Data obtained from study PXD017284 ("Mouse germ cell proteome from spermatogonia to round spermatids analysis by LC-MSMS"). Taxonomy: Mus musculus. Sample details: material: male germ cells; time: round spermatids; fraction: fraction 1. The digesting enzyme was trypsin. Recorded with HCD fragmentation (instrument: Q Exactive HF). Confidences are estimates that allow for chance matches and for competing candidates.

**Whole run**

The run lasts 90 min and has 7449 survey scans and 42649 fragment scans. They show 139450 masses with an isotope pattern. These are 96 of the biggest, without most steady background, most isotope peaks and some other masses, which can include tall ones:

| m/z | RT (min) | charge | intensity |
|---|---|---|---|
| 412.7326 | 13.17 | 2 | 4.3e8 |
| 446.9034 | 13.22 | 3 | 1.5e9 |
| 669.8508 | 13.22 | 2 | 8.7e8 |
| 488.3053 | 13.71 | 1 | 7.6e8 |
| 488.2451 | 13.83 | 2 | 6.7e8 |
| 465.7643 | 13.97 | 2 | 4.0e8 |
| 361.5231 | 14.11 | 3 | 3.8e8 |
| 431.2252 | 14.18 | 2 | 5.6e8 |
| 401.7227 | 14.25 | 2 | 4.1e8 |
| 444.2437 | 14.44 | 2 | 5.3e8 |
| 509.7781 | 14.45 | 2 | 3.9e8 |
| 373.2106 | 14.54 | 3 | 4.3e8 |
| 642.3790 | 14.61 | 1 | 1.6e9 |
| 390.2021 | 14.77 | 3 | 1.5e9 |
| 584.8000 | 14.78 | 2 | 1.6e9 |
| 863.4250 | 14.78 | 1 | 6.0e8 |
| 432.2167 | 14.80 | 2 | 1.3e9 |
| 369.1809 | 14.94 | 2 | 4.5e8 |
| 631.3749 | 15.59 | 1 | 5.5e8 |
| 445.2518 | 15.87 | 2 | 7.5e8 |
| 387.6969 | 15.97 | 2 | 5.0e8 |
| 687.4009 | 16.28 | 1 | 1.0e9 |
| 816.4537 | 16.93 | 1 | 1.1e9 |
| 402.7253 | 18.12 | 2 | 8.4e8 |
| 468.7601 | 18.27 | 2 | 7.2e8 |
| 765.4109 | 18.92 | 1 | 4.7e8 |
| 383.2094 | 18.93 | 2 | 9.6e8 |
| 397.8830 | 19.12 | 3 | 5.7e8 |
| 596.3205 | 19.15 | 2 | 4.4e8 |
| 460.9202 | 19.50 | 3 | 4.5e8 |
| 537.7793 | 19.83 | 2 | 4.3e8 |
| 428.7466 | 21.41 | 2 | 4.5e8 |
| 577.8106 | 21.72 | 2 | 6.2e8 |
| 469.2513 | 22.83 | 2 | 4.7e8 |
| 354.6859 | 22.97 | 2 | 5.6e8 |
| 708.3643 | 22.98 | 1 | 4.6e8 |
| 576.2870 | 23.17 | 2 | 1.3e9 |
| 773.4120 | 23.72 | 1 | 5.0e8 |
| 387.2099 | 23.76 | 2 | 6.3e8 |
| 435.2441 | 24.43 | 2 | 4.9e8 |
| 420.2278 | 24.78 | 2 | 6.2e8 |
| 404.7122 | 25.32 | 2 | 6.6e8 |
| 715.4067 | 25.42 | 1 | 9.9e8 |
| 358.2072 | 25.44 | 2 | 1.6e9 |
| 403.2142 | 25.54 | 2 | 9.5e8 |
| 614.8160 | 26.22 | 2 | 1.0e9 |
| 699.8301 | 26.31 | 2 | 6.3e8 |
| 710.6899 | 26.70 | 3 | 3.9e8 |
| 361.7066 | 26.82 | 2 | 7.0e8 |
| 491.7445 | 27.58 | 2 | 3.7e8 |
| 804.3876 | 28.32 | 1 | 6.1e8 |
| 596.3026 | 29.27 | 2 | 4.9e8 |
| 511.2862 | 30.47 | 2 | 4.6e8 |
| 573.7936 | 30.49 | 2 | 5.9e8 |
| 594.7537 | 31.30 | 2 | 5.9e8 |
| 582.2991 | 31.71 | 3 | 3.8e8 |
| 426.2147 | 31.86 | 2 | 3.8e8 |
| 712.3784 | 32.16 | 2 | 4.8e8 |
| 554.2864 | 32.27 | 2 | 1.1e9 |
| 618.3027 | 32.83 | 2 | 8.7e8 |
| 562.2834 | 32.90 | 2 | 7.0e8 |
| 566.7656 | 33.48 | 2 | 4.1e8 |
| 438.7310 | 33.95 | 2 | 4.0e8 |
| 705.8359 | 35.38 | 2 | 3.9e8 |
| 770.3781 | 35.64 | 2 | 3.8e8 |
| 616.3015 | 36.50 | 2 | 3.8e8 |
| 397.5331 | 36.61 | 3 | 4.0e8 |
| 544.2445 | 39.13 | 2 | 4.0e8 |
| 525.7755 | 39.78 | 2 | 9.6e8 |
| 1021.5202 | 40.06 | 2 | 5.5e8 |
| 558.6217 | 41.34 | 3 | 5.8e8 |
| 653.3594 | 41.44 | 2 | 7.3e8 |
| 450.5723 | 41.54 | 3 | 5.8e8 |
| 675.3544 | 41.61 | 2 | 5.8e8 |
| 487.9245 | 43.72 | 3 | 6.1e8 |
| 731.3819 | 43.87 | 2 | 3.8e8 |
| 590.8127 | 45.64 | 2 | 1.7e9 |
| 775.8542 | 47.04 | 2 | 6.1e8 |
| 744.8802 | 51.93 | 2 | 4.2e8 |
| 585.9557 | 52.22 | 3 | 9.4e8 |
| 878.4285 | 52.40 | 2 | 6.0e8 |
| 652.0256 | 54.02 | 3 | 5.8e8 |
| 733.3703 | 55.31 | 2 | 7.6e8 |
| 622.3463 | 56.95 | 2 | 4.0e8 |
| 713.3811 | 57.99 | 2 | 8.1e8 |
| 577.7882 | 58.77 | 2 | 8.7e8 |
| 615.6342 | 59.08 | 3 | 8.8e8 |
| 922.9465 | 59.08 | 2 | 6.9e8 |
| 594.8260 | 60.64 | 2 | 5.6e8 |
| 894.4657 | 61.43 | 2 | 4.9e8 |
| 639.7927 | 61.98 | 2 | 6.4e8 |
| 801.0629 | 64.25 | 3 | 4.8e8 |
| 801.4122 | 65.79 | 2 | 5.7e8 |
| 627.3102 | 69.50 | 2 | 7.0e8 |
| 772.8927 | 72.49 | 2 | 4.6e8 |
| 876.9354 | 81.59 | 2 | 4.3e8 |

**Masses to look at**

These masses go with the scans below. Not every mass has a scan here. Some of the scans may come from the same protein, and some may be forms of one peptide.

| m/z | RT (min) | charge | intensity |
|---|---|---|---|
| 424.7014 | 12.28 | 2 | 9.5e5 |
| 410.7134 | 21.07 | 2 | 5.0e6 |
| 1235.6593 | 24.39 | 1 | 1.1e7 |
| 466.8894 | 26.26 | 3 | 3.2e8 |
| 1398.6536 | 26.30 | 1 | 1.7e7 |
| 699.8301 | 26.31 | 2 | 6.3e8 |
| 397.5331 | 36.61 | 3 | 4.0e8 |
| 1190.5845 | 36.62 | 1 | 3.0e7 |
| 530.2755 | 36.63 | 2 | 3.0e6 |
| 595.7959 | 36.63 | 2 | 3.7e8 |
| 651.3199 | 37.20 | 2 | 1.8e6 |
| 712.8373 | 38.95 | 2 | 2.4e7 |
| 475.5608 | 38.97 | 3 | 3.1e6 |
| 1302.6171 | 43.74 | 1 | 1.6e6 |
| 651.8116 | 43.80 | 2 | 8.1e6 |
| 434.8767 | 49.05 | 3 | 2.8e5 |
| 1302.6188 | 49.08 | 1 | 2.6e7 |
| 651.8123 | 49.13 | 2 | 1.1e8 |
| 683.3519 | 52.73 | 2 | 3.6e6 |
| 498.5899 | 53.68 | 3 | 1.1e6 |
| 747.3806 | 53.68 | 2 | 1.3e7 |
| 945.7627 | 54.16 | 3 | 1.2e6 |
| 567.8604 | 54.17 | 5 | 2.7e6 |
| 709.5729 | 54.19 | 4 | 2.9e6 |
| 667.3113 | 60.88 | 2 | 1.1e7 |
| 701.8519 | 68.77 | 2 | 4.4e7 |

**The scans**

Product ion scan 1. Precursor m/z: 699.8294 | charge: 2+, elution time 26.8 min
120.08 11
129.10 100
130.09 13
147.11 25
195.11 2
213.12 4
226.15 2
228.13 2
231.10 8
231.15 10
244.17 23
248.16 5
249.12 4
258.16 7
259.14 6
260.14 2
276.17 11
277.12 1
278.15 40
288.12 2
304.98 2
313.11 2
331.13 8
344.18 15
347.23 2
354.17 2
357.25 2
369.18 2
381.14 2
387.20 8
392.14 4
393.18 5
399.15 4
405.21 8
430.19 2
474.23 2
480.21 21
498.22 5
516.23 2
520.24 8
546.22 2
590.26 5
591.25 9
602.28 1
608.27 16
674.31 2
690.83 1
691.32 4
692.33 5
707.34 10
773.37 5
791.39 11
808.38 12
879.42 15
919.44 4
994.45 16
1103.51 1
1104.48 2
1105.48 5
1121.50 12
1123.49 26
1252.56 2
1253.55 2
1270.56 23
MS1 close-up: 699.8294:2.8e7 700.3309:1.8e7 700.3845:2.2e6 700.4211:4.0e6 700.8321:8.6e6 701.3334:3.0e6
Ranking:
1. KFEDATVQSDMK | 99%
From: Heat shock-related 70 kDa protein 2 (Hspa2, P17156)
What each peak is: 129.10 y1-H2O | 278.15 y2 | 1123.49 y10 | 147.11 y1 | 1270.56 y11 | 480.21 y4 | 608.27 y5 | 994.45 y9 | 879.42 y8 | 130.09 y1-NH3 | 808.38 y7 | 1121.50 b10 | 120.08 imm. F | 276.17 b2 | 791.39 b7 | 707.34 y6 | 591.25 y5-NH3 | 520.24 b4 | 387.20 b3-H2O | 331.13 int(QSD) | 405.21 b3 | 258.16 b2-H2O | 259.14 b2-NH3 | 590.26 y5-H2O | 1105.48 y10-H2O | 393.18 y3 | 773.37 b7-H2O | 692.33 b6 | 392.14 int(FED) | 249.12 int(FE-CO) | 691.32 parent-NH3++ | 919.44 b8 | 228.13 int(VQ) | 260.14 y2-H2O | 288.12 int(DAT) | 313.11 int(QSD-H2O) | 1104.48 b10-NH3 | 1253.55 b11 13C | 674.31 b6-H2O | 1252.56 b11 | 430.19 int(VQSD) | 277.12 int(FE) | 690.83 parent-H2O++

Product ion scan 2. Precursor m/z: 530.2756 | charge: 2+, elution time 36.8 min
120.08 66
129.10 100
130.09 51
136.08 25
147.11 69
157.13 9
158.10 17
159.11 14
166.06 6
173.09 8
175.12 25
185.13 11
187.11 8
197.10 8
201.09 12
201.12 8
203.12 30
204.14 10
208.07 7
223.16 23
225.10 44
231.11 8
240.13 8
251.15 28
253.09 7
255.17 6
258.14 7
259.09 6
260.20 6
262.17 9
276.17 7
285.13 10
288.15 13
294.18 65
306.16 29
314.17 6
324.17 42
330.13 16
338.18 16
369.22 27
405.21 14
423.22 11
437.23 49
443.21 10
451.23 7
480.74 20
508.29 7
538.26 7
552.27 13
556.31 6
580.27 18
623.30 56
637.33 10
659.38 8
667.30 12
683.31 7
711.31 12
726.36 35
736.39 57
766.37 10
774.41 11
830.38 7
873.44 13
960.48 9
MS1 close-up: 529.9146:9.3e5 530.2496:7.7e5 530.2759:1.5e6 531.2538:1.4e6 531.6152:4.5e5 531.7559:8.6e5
Ranking:
1. VSHLAEEFK | 99%
From: Heat shock-related 70 kDa protein 2 (Hspa2, P17156)
What each peak is: 129.10 y1-H2O | 147.11 y1 | 120.08 imm. F | 294.18 y2 | 736.39 y6 | 623.30 y5 | 130.09 y1-NH3 | 437.23 y7++ | 225.10 int(SH) | 324.17 b3 | 306.16 b3-H2O | 251.15 int(HL) | 223.16 int(HL-CO) | 480.74 y8++ | 338.18 int(SHL) | 330.13 int(AEE) | 159.11 a2 | 405.21 y3-H2O | 873.44 y7 | 552.27 y4 | 201.09 int(AE) | 423.22 y3 | 185.13 int(LA) | 443.21 int(LAEE) | 637.33 b6 | 766.37 b7 | 960.48 y8 | 157.13 int(LA-CO) | 197.10 int(SH-CO) | 187.11 b2 | 173.09 int(AE-CO) | 451.23 int(HLAE) | 276.17 y2-H2O | 508.29 b5 | 259.09 int(EE) | 314.17 int(LAE)

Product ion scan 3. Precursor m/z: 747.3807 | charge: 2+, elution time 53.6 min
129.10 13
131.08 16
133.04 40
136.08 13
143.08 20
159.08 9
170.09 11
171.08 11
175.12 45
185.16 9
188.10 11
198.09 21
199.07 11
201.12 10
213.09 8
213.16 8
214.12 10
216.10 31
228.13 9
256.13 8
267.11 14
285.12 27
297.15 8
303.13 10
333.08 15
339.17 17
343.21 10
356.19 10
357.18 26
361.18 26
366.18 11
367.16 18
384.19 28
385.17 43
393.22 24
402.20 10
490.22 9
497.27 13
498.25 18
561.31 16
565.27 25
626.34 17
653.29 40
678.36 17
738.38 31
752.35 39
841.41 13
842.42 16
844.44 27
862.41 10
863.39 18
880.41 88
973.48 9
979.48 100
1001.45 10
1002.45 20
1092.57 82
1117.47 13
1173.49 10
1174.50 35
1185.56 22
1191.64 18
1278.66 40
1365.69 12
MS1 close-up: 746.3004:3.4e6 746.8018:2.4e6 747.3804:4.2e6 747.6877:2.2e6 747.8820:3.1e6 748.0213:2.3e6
Ranking:
1. QSSVLVQVYEGER | 99%
From: Heat shock-related 70 kDa protein 2 (Hspa2, P17156)
What each peak is: 979.48 y8 | 880.41 y7 | 1092.57 y9 | 175.12 y1 | 385.17 b4-NH3 | 1278.66 y11 | 653.29 y5 | 752.35 y6 | 738.38 parent-H2O++ | 216.10 b2 | 384.19 b4-H2O | 285.12 b3-H2O | 361.18 y3 | 198.09 b2-H2O | 863.39 y7-NH3 | 1191.64 y10 | 498.25 b5-NH3 | 136.08 imm. Y | 497.27 b5-H2O | 1365.69 y12 | 188.10 a2 | 199.07 b2-NH3 | 303.13 b3 | 862.41 y7-H2O | 402.20 b4 | 228.13 int(VQ) | 490.22 y4 | 185.16 int(VL-CO) | 213.16 int(VL)

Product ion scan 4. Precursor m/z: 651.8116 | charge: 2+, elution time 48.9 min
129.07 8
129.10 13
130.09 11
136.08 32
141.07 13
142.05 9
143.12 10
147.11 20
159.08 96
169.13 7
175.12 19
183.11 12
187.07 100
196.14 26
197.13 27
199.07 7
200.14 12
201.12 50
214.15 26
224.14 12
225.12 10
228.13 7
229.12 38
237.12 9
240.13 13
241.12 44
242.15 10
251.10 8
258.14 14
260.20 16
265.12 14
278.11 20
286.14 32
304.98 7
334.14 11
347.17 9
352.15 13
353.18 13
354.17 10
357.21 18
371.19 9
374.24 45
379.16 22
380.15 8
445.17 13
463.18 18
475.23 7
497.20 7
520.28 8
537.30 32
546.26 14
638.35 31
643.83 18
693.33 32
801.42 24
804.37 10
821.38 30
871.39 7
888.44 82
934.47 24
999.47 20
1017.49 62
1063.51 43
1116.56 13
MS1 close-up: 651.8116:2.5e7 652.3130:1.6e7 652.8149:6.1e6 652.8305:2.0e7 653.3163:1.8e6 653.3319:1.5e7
Ranking:
1. N[Deamidated]AVESYTYNIK | 98%
From: Heat shock-related 70 kDa protein 2 (Hspa2, P17156)
What each peak is: 187.07 b2 | 159.08 a2 | 888.44 y7 | 1017.49 y8 | 201.12 int(VE-CO) | 374.24 y3 | 229.12 int(VE) | 286.14 b3 | 537.30 y4 | 136.08 imm. Y | 638.35 y5 | 801.42 y6 | 379.16 int(TYN) | 999.47 y8-H2O | 278.11 int(YN) | 147.11 y1 | 357.21 y3-NH3 | 260.20 y2 | 258.14 a3 | 265.12 int(YT) | 1116.56 y9 | 129.10 y1-H2O | 352.15 int(SYT) | 200.14 int(NI-CO) | 334.14 int(SYT-H2O) | 130.09 y1-NH3 | 237.12 int(YT-CO) | 520.28 y4-NH3 | 251.10 int(SY) | 228.13 int(NI)

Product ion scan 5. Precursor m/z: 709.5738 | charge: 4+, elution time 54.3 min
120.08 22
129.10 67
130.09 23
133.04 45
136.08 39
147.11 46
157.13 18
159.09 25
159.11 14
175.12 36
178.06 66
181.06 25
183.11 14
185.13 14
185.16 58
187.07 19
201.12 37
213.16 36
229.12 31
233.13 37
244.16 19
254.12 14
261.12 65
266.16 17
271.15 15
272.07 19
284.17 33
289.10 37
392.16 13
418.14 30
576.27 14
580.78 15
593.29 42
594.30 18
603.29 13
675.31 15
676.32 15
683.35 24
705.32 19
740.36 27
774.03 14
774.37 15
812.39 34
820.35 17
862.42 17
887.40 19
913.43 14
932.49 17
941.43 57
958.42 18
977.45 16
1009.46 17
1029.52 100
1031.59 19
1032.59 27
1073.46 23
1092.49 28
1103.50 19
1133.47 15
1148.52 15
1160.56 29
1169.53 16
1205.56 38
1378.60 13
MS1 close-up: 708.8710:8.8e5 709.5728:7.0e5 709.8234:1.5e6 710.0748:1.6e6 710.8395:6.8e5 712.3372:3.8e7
Ranking:
1. C[Carbamidomethyl]QEVINWLDRNQMAEKDEYEHK | 90%
From: Heat shock-related 70 kDa protein 2 (Hspa2, P17156)
What each peak is: 129.10 y1-H2O | 147.11 y1 | 133.04 a1 | 136.08 imm. Y | 289.10 b2 | 284.17 y2 | 418.14 b3 | 159.09 imm. W | 130.09 y1-NH3 | 705.32 y5 | 1103.50 y17++ | 272.07 b2-NH3 | 820.35 y6 | 266.16 y2-H2O | 1148.52 y9 | 576.27 y4

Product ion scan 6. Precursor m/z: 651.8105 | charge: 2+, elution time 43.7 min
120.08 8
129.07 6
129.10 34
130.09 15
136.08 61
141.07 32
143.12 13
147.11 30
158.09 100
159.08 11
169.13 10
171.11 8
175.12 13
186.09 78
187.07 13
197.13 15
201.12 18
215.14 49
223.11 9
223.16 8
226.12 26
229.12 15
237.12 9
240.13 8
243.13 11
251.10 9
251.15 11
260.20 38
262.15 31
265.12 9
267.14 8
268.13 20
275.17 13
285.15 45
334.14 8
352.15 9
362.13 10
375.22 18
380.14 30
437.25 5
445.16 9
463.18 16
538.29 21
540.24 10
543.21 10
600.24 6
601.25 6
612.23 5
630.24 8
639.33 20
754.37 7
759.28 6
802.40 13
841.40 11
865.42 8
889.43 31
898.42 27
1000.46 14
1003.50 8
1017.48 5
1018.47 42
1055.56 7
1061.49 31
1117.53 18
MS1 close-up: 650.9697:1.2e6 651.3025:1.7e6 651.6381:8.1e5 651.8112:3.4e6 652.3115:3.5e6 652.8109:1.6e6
Ranking:
1. NAVESYTYN[Deamidated]IK | 99%
From: Heat shock-related 70 kDa protein 2 (Hspa2, P17156)
What each peak is: 158.09 a2 | 186.09 b2 | 136.08 imm. Y | 285.15 b3 | 1018.47 y8 | 260.20 y2 | 129.10 y1-H2O | 889.43 y7 | 147.11 y1 | 380.14 int(ESY) | 538.29 y4 | 268.13 b3-NH3 | 639.33 y5 | 201.12 int(VE-CO) | 375.22 y3 | 1117.53 y9 | 130.09 y1-NH3 | 229.12 int(VE) | 1000.46 y8-H2O | 802.40 y6 | 143.12 int(AV-CO) | 362.13 int(ESY-H2O) | 543.21 int(YTYN[Deamidated]) | 265.12 int(YT) | 251.10 int(SY) | 237.12 int(YT-CO) | 223.11 int(SY-CO) | 352.15 int(SYT) | 334.14 int(SYT-H2O) | 171.11 int(AV) | 267.14 b3-H2O

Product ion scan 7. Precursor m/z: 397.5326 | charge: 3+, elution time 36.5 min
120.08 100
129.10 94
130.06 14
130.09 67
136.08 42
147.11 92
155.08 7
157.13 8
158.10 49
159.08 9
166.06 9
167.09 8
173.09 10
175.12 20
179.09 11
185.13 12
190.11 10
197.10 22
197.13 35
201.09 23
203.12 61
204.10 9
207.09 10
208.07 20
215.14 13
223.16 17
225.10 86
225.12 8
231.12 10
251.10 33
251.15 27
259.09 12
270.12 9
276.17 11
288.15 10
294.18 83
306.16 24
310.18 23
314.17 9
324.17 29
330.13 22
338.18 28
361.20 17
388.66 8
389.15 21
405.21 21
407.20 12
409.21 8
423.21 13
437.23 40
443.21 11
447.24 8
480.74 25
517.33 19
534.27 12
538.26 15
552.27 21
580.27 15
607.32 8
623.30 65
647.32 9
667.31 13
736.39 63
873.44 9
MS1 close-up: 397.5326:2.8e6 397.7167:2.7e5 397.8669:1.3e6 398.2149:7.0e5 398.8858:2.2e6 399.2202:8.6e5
Against scan 2, this peptide measures about 131.04 Da heavier. The two peak together, so the shorter may have broken off the longer in the ion source. Shared peaks include that scan's y1, y2, y4, y5, y6, y7, y7++ and y8++.
Ranking:
1. MVSHLAEEFK | 99%
From: Heat shock-related 70 kDa protein 2 (Hspa2, P17156)
What each peak is: 120.08 imm. F | 129.10 y1-H2O | 147.11 y1 | 225.10 int(SH) | 294.18 y2 | 130.09 y1-NH3 | 623.30 y5 | 736.39 y6 | 203.12 a2 | 437.23 y7++ | 324.17 int(VSH) | 338.18 int(SHL) | 251.15 int(HL) | 480.74 y8++ | 306.16 int(VSH-H2O) | 201.09 int(AE) | 330.13 int(AEE) | 197.10 int(SH-CO) | 405.21 y3-H2O | 552.27 y4 | 223.16 int(HL-CO) | 259.09 int(EE) | 185.13 int(LA) | 276.17 y2-H2O | 443.21 int(LAEE) | 231.12 b2 | 207.09 int(SH-H2O) | 173.09 int(AE-CO) | 873.44 y7 | 314.17 int(LAE) | 157.13 int(LA-CO)

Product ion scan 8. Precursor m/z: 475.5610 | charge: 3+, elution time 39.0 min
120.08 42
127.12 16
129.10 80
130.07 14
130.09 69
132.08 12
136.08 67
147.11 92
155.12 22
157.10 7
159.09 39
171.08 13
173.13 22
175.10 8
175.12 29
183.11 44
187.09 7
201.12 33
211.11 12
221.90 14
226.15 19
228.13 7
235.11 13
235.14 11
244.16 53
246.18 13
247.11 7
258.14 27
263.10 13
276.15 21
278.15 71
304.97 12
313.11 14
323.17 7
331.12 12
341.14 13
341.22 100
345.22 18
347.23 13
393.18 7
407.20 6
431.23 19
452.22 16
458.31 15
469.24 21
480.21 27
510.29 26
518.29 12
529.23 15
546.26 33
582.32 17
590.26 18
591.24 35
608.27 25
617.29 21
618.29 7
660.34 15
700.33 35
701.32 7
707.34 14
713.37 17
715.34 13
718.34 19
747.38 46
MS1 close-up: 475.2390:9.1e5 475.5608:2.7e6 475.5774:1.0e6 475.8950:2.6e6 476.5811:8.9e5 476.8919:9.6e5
Relative to scan 1, this peptide measures about 26.02 Da heavier. The peaks in common include scan 1's y1, y2, y3, y4, y5 and y6. Moved by the same mass: scan 1's b3 to 431.23, b4 to 546.26, b6 to 718.34.
Ranking:
1. [Delta:H(2)C(2)]-KFEDATVQSDMK | 90%
From: Heat shock-related 70 kDa protein 2 (Hspa2, P17156)
What each peak is: 147.11 y1 | 129.10 y1-H2O | 278.15 y2 | 130.09 y1-NH3 | 120.08 imm. F | 700.33 b6-H2O | 591.24 y5-NH3 | 546.26 b4 | 480.21 y4 | 608.27 y5 | 155.12 b1 | 617.29 b5 | 718.34 b6 | 431.23 b3 | 590.26 y5-H2O | 127.12 a1 | 529.23 b4-NH3 | 313.11 int(QSD-H2O) | 707.34 y6 | 331.12 int(QSD) | 393.18 y3

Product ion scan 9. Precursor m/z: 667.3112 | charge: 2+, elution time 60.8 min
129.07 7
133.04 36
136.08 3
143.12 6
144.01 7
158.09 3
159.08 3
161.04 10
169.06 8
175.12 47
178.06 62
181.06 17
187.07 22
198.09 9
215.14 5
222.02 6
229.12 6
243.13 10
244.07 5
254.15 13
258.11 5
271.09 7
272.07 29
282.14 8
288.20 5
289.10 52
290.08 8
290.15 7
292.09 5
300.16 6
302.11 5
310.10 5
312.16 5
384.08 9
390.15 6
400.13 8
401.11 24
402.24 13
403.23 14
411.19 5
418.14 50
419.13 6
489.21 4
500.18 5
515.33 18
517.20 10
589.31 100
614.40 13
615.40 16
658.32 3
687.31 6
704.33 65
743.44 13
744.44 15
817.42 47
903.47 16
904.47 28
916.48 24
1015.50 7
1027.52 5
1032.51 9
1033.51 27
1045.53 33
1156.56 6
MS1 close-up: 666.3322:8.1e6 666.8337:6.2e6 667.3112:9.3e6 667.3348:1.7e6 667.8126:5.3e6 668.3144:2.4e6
Ranking:
1. C[Carbamidomethyl]QEVIN[Deamidated]WLDR | 99%
From: Heat shock-related 70 kDa protein 2 (Hspa2, P17156)
What each peak is: 589.31 y4 | 704.33 y5 | 289.10 b2 | 418.14 b3 | 175.12 y1 | 817.42 y6 | 133.04 a1 | 1045.53 y8 | 272.07 b2-NH3 | 401.11 b3-NH3 | 916.48 y7 | 403.23 y3 | 517.20 b4 | 400.13 b3-H2O | 271.09 b2-H2O | 290.15 y2 | 1156.56 y9-NH3 | 687.31 y5-NH3 | 390.15 a3 | 229.12 int(EV) | 1027.52 y8-H2O | 500.18 b4-NH3 | 302.11 int(N[Deamidated]W) | 258.11 int(QE) | 489.21 a4 | 158.09 y1-NH3

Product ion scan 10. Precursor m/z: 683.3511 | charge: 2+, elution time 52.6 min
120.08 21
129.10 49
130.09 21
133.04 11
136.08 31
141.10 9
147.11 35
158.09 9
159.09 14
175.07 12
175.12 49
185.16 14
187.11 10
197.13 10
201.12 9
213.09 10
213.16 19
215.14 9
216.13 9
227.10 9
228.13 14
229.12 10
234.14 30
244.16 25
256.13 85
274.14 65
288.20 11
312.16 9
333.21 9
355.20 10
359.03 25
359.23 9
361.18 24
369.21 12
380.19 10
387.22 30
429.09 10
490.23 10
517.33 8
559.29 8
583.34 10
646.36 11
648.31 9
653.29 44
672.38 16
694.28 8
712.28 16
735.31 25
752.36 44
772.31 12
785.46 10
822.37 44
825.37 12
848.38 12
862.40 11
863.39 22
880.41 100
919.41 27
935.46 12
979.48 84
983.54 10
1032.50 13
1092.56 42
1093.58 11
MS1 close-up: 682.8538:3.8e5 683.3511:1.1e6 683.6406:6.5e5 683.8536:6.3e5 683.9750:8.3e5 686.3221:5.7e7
Against scan 3, the neutral mass is about 128.06 Da lighter. Shared peaks include scan 3's y1, y3, y4, y5, y6, y7, y8 and y9. Moved by the same mass: that scan's b3 to 175.07 (b2 here), b4 to 274.14 (b3 here).
Ranking:
1. SSVLVQVYEGER | 99%
From: Heat shock-related 70 kDa protein 2 (Hspa2, P17156)
What each peak is: 880.41 y7 | 256.13 b3-H2O | 979.48 y8 | 274.14 b3 | 175.12 y1 | 752.36 y6 | 653.29 y5 | 1092.56 y9 | 136.08 imm. Y | 387.22 b4 | 361.18 y3 | 863.39 y7-NH3 | 213.16 int(VL) | 185.16 int(VL-CO) | 228.13 int(VQ) | 369.21 b4-H2O | 175.07 b2 | 862.40 y7-H2O | 187.11 int(SV) | 490.23 y4 | 158.09 y1-NH3 | 359.23 a4

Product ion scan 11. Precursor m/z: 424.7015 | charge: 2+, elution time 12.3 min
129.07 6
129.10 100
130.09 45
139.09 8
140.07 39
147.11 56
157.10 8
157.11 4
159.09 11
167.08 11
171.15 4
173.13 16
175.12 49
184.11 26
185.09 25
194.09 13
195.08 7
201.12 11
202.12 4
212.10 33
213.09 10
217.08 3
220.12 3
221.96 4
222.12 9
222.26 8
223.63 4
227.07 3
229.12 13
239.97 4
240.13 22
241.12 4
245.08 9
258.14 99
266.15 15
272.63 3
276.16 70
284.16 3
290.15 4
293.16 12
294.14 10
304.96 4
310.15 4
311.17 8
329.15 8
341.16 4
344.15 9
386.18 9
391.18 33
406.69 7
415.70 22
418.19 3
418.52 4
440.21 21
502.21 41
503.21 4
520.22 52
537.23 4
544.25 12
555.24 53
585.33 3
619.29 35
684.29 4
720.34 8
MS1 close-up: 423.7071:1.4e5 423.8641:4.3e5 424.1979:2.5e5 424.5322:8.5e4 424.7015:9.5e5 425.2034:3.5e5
Ranking:
1. QTVEDEK | 99%
From: Heat shock-related 70 kDa protein 2 (Hspa2, P17156)
What each peak is: 129.10 y1-H2O | 258.14 y2-H2O | 276.16 y2 | 147.11 y1 | 555.24 b5-H2O | 520.22 y4 | 130.09 y1-NH3 | 502.21 y4-H2O | 619.29 y5 | 391.18 y3 | 212.10 b2-H2O | 415.70 parent-H2O++ | 440.21 b4-H2O | 173.13 int(TV-CO) | 229.12 int(VE) | 201.12 int(TV) | 213.09 b2-NH3 | 245.08 int(ED) | 344.15 int(VED) | 720.34 y6 | 311.17 b3-H2O | 684.29 b6-H2O | 310.15 y5++ | 202.12 a2 | 227.07 int(ED-H2O) | 217.08 int(ED-CO)

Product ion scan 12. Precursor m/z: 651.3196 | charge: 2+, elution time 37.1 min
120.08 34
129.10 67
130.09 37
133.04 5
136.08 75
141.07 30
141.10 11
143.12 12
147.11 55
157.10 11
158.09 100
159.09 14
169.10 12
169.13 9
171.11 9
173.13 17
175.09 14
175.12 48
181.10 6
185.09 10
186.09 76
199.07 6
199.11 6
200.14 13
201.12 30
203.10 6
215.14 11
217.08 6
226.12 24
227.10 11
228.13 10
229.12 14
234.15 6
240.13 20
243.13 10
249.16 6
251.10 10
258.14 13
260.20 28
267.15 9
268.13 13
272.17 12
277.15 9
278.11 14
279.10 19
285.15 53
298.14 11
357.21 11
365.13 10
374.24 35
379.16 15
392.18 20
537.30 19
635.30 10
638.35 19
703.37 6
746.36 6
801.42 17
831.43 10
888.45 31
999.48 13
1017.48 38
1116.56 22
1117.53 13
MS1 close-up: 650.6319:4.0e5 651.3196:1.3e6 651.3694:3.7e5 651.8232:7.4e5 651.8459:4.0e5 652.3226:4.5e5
Relative to scan 6, this peptide measures about 0.98 Da lighter. The peaks in common include scan 6's b2, b3, y1 and y2. Moved by the same mass: scan 6's y3 to 374.24, y4 to 537.30, y5 to 638.35, y6 to 801.42, y7 to 888.45.
Ranking:
1. NAVESYTYNIK | 99%
From: Heat shock-related 70 kDa protein 2 (Hspa2, P17156)
What each peak is: 158.09 a2 | 186.09 b2 | 136.08 imm. Y | 129.10 y1-H2O | 147.11 y1 | 285.15 b3 | 1017.48 y8 | 130.09 y1-NH3 | 374.24 y3 | 888.45 y7 | 201.12 int(VE-CO) | 260.20 y2 | 1116.56 y9 | 537.30 y4 | 638.35 y5 | 801.42 y6 | 379.16 int(TYN) | 229.12 int(VE) | 278.11 int(YN) | 999.48 y8-H2O | 268.13 b3-NH3 | 200.14 int(NI-CO) | 143.12 int(AV-CO) | 357.21 y3-NH3 | 228.13 int(NI) | 251.10 int(SY) | 171.11 int(AV) | 267.15 b3-H2O | 199.07 int(ES-H2O) | 217.08 int(ES)

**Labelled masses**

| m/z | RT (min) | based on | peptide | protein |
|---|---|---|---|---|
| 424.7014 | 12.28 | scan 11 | QTVEDEK | Hspa2 |
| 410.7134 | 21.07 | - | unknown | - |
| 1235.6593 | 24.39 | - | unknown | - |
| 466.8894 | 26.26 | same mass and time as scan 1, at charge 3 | KFEDATVQSDMK | Hspa2 |
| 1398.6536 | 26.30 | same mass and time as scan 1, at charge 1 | KFEDATVQSDMK | Hspa2 |
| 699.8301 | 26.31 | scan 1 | KFEDATVQSDMK | Hspa2 |
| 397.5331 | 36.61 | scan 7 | MVSHLAEEFK | Hspa2 |
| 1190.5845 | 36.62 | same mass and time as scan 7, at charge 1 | MVSHLAEEFK | Hspa2 |
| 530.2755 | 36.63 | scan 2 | VSHLAEEFK | Hspa2 |
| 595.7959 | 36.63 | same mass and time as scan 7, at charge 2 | MVSHLAEEFK | Hspa2 |
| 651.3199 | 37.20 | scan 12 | NAVESYTYNIK | Hspa2 |
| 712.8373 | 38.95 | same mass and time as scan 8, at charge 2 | [Delta:H(2)C(2)]-KFEDATVQSDMK | Hspa2 |
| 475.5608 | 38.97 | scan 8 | [Delta:H(2)C(2)]-KFEDATVQSDMK | Hspa2 |
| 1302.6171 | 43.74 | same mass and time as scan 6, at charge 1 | NAVESYTYN[Deamidated]IK | Hspa2 |
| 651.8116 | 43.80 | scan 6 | NAVESYTYN[Deamidated]IK | Hspa2 |
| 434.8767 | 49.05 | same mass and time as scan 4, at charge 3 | N[Deamidated]AVESYTYNIK | Hspa2 |
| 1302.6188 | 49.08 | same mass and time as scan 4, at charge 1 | N[Deamidated]AVESYTYNIK | Hspa2 |
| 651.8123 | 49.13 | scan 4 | N[Deamidated]AVESYTYNIK | Hspa2 |
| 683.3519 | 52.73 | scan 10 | SSVLVQVYEGER | Hspa2 |
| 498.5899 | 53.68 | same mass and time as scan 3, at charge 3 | QSSVLVQVYEGER | Hspa2 |
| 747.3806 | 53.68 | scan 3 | QSSVLVQVYEGER | Hspa2 |
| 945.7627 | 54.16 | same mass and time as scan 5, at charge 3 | C[Carbamidomethyl]QEVINWLDRNQMAEKDEYEHK | Hspa2 |
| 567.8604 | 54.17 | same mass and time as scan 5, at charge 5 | C[Carbamidomethyl]QEVINWLDRNQMAEKDEYEHK | Hspa2 |
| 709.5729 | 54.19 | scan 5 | C[Carbamidomethyl]QEVINWLDRNQMAEKDEYEHK | Hspa2 |
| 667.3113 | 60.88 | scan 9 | C[Carbamidomethyl]QEVIN[Deamidated]WLDR | Hspa2 |
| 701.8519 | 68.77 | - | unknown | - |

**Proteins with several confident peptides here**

- Scans 1, 2, 3, 4, 5, 6, 7, 8, 9, 10, 11 and 12: 9 peptides of Heat shock-related 70 kDa protein 2 (Hspa2, P17156). These scans cover residues 78-89, 240-249, 438-450, 543-560 and 577-598 of its 633 residues.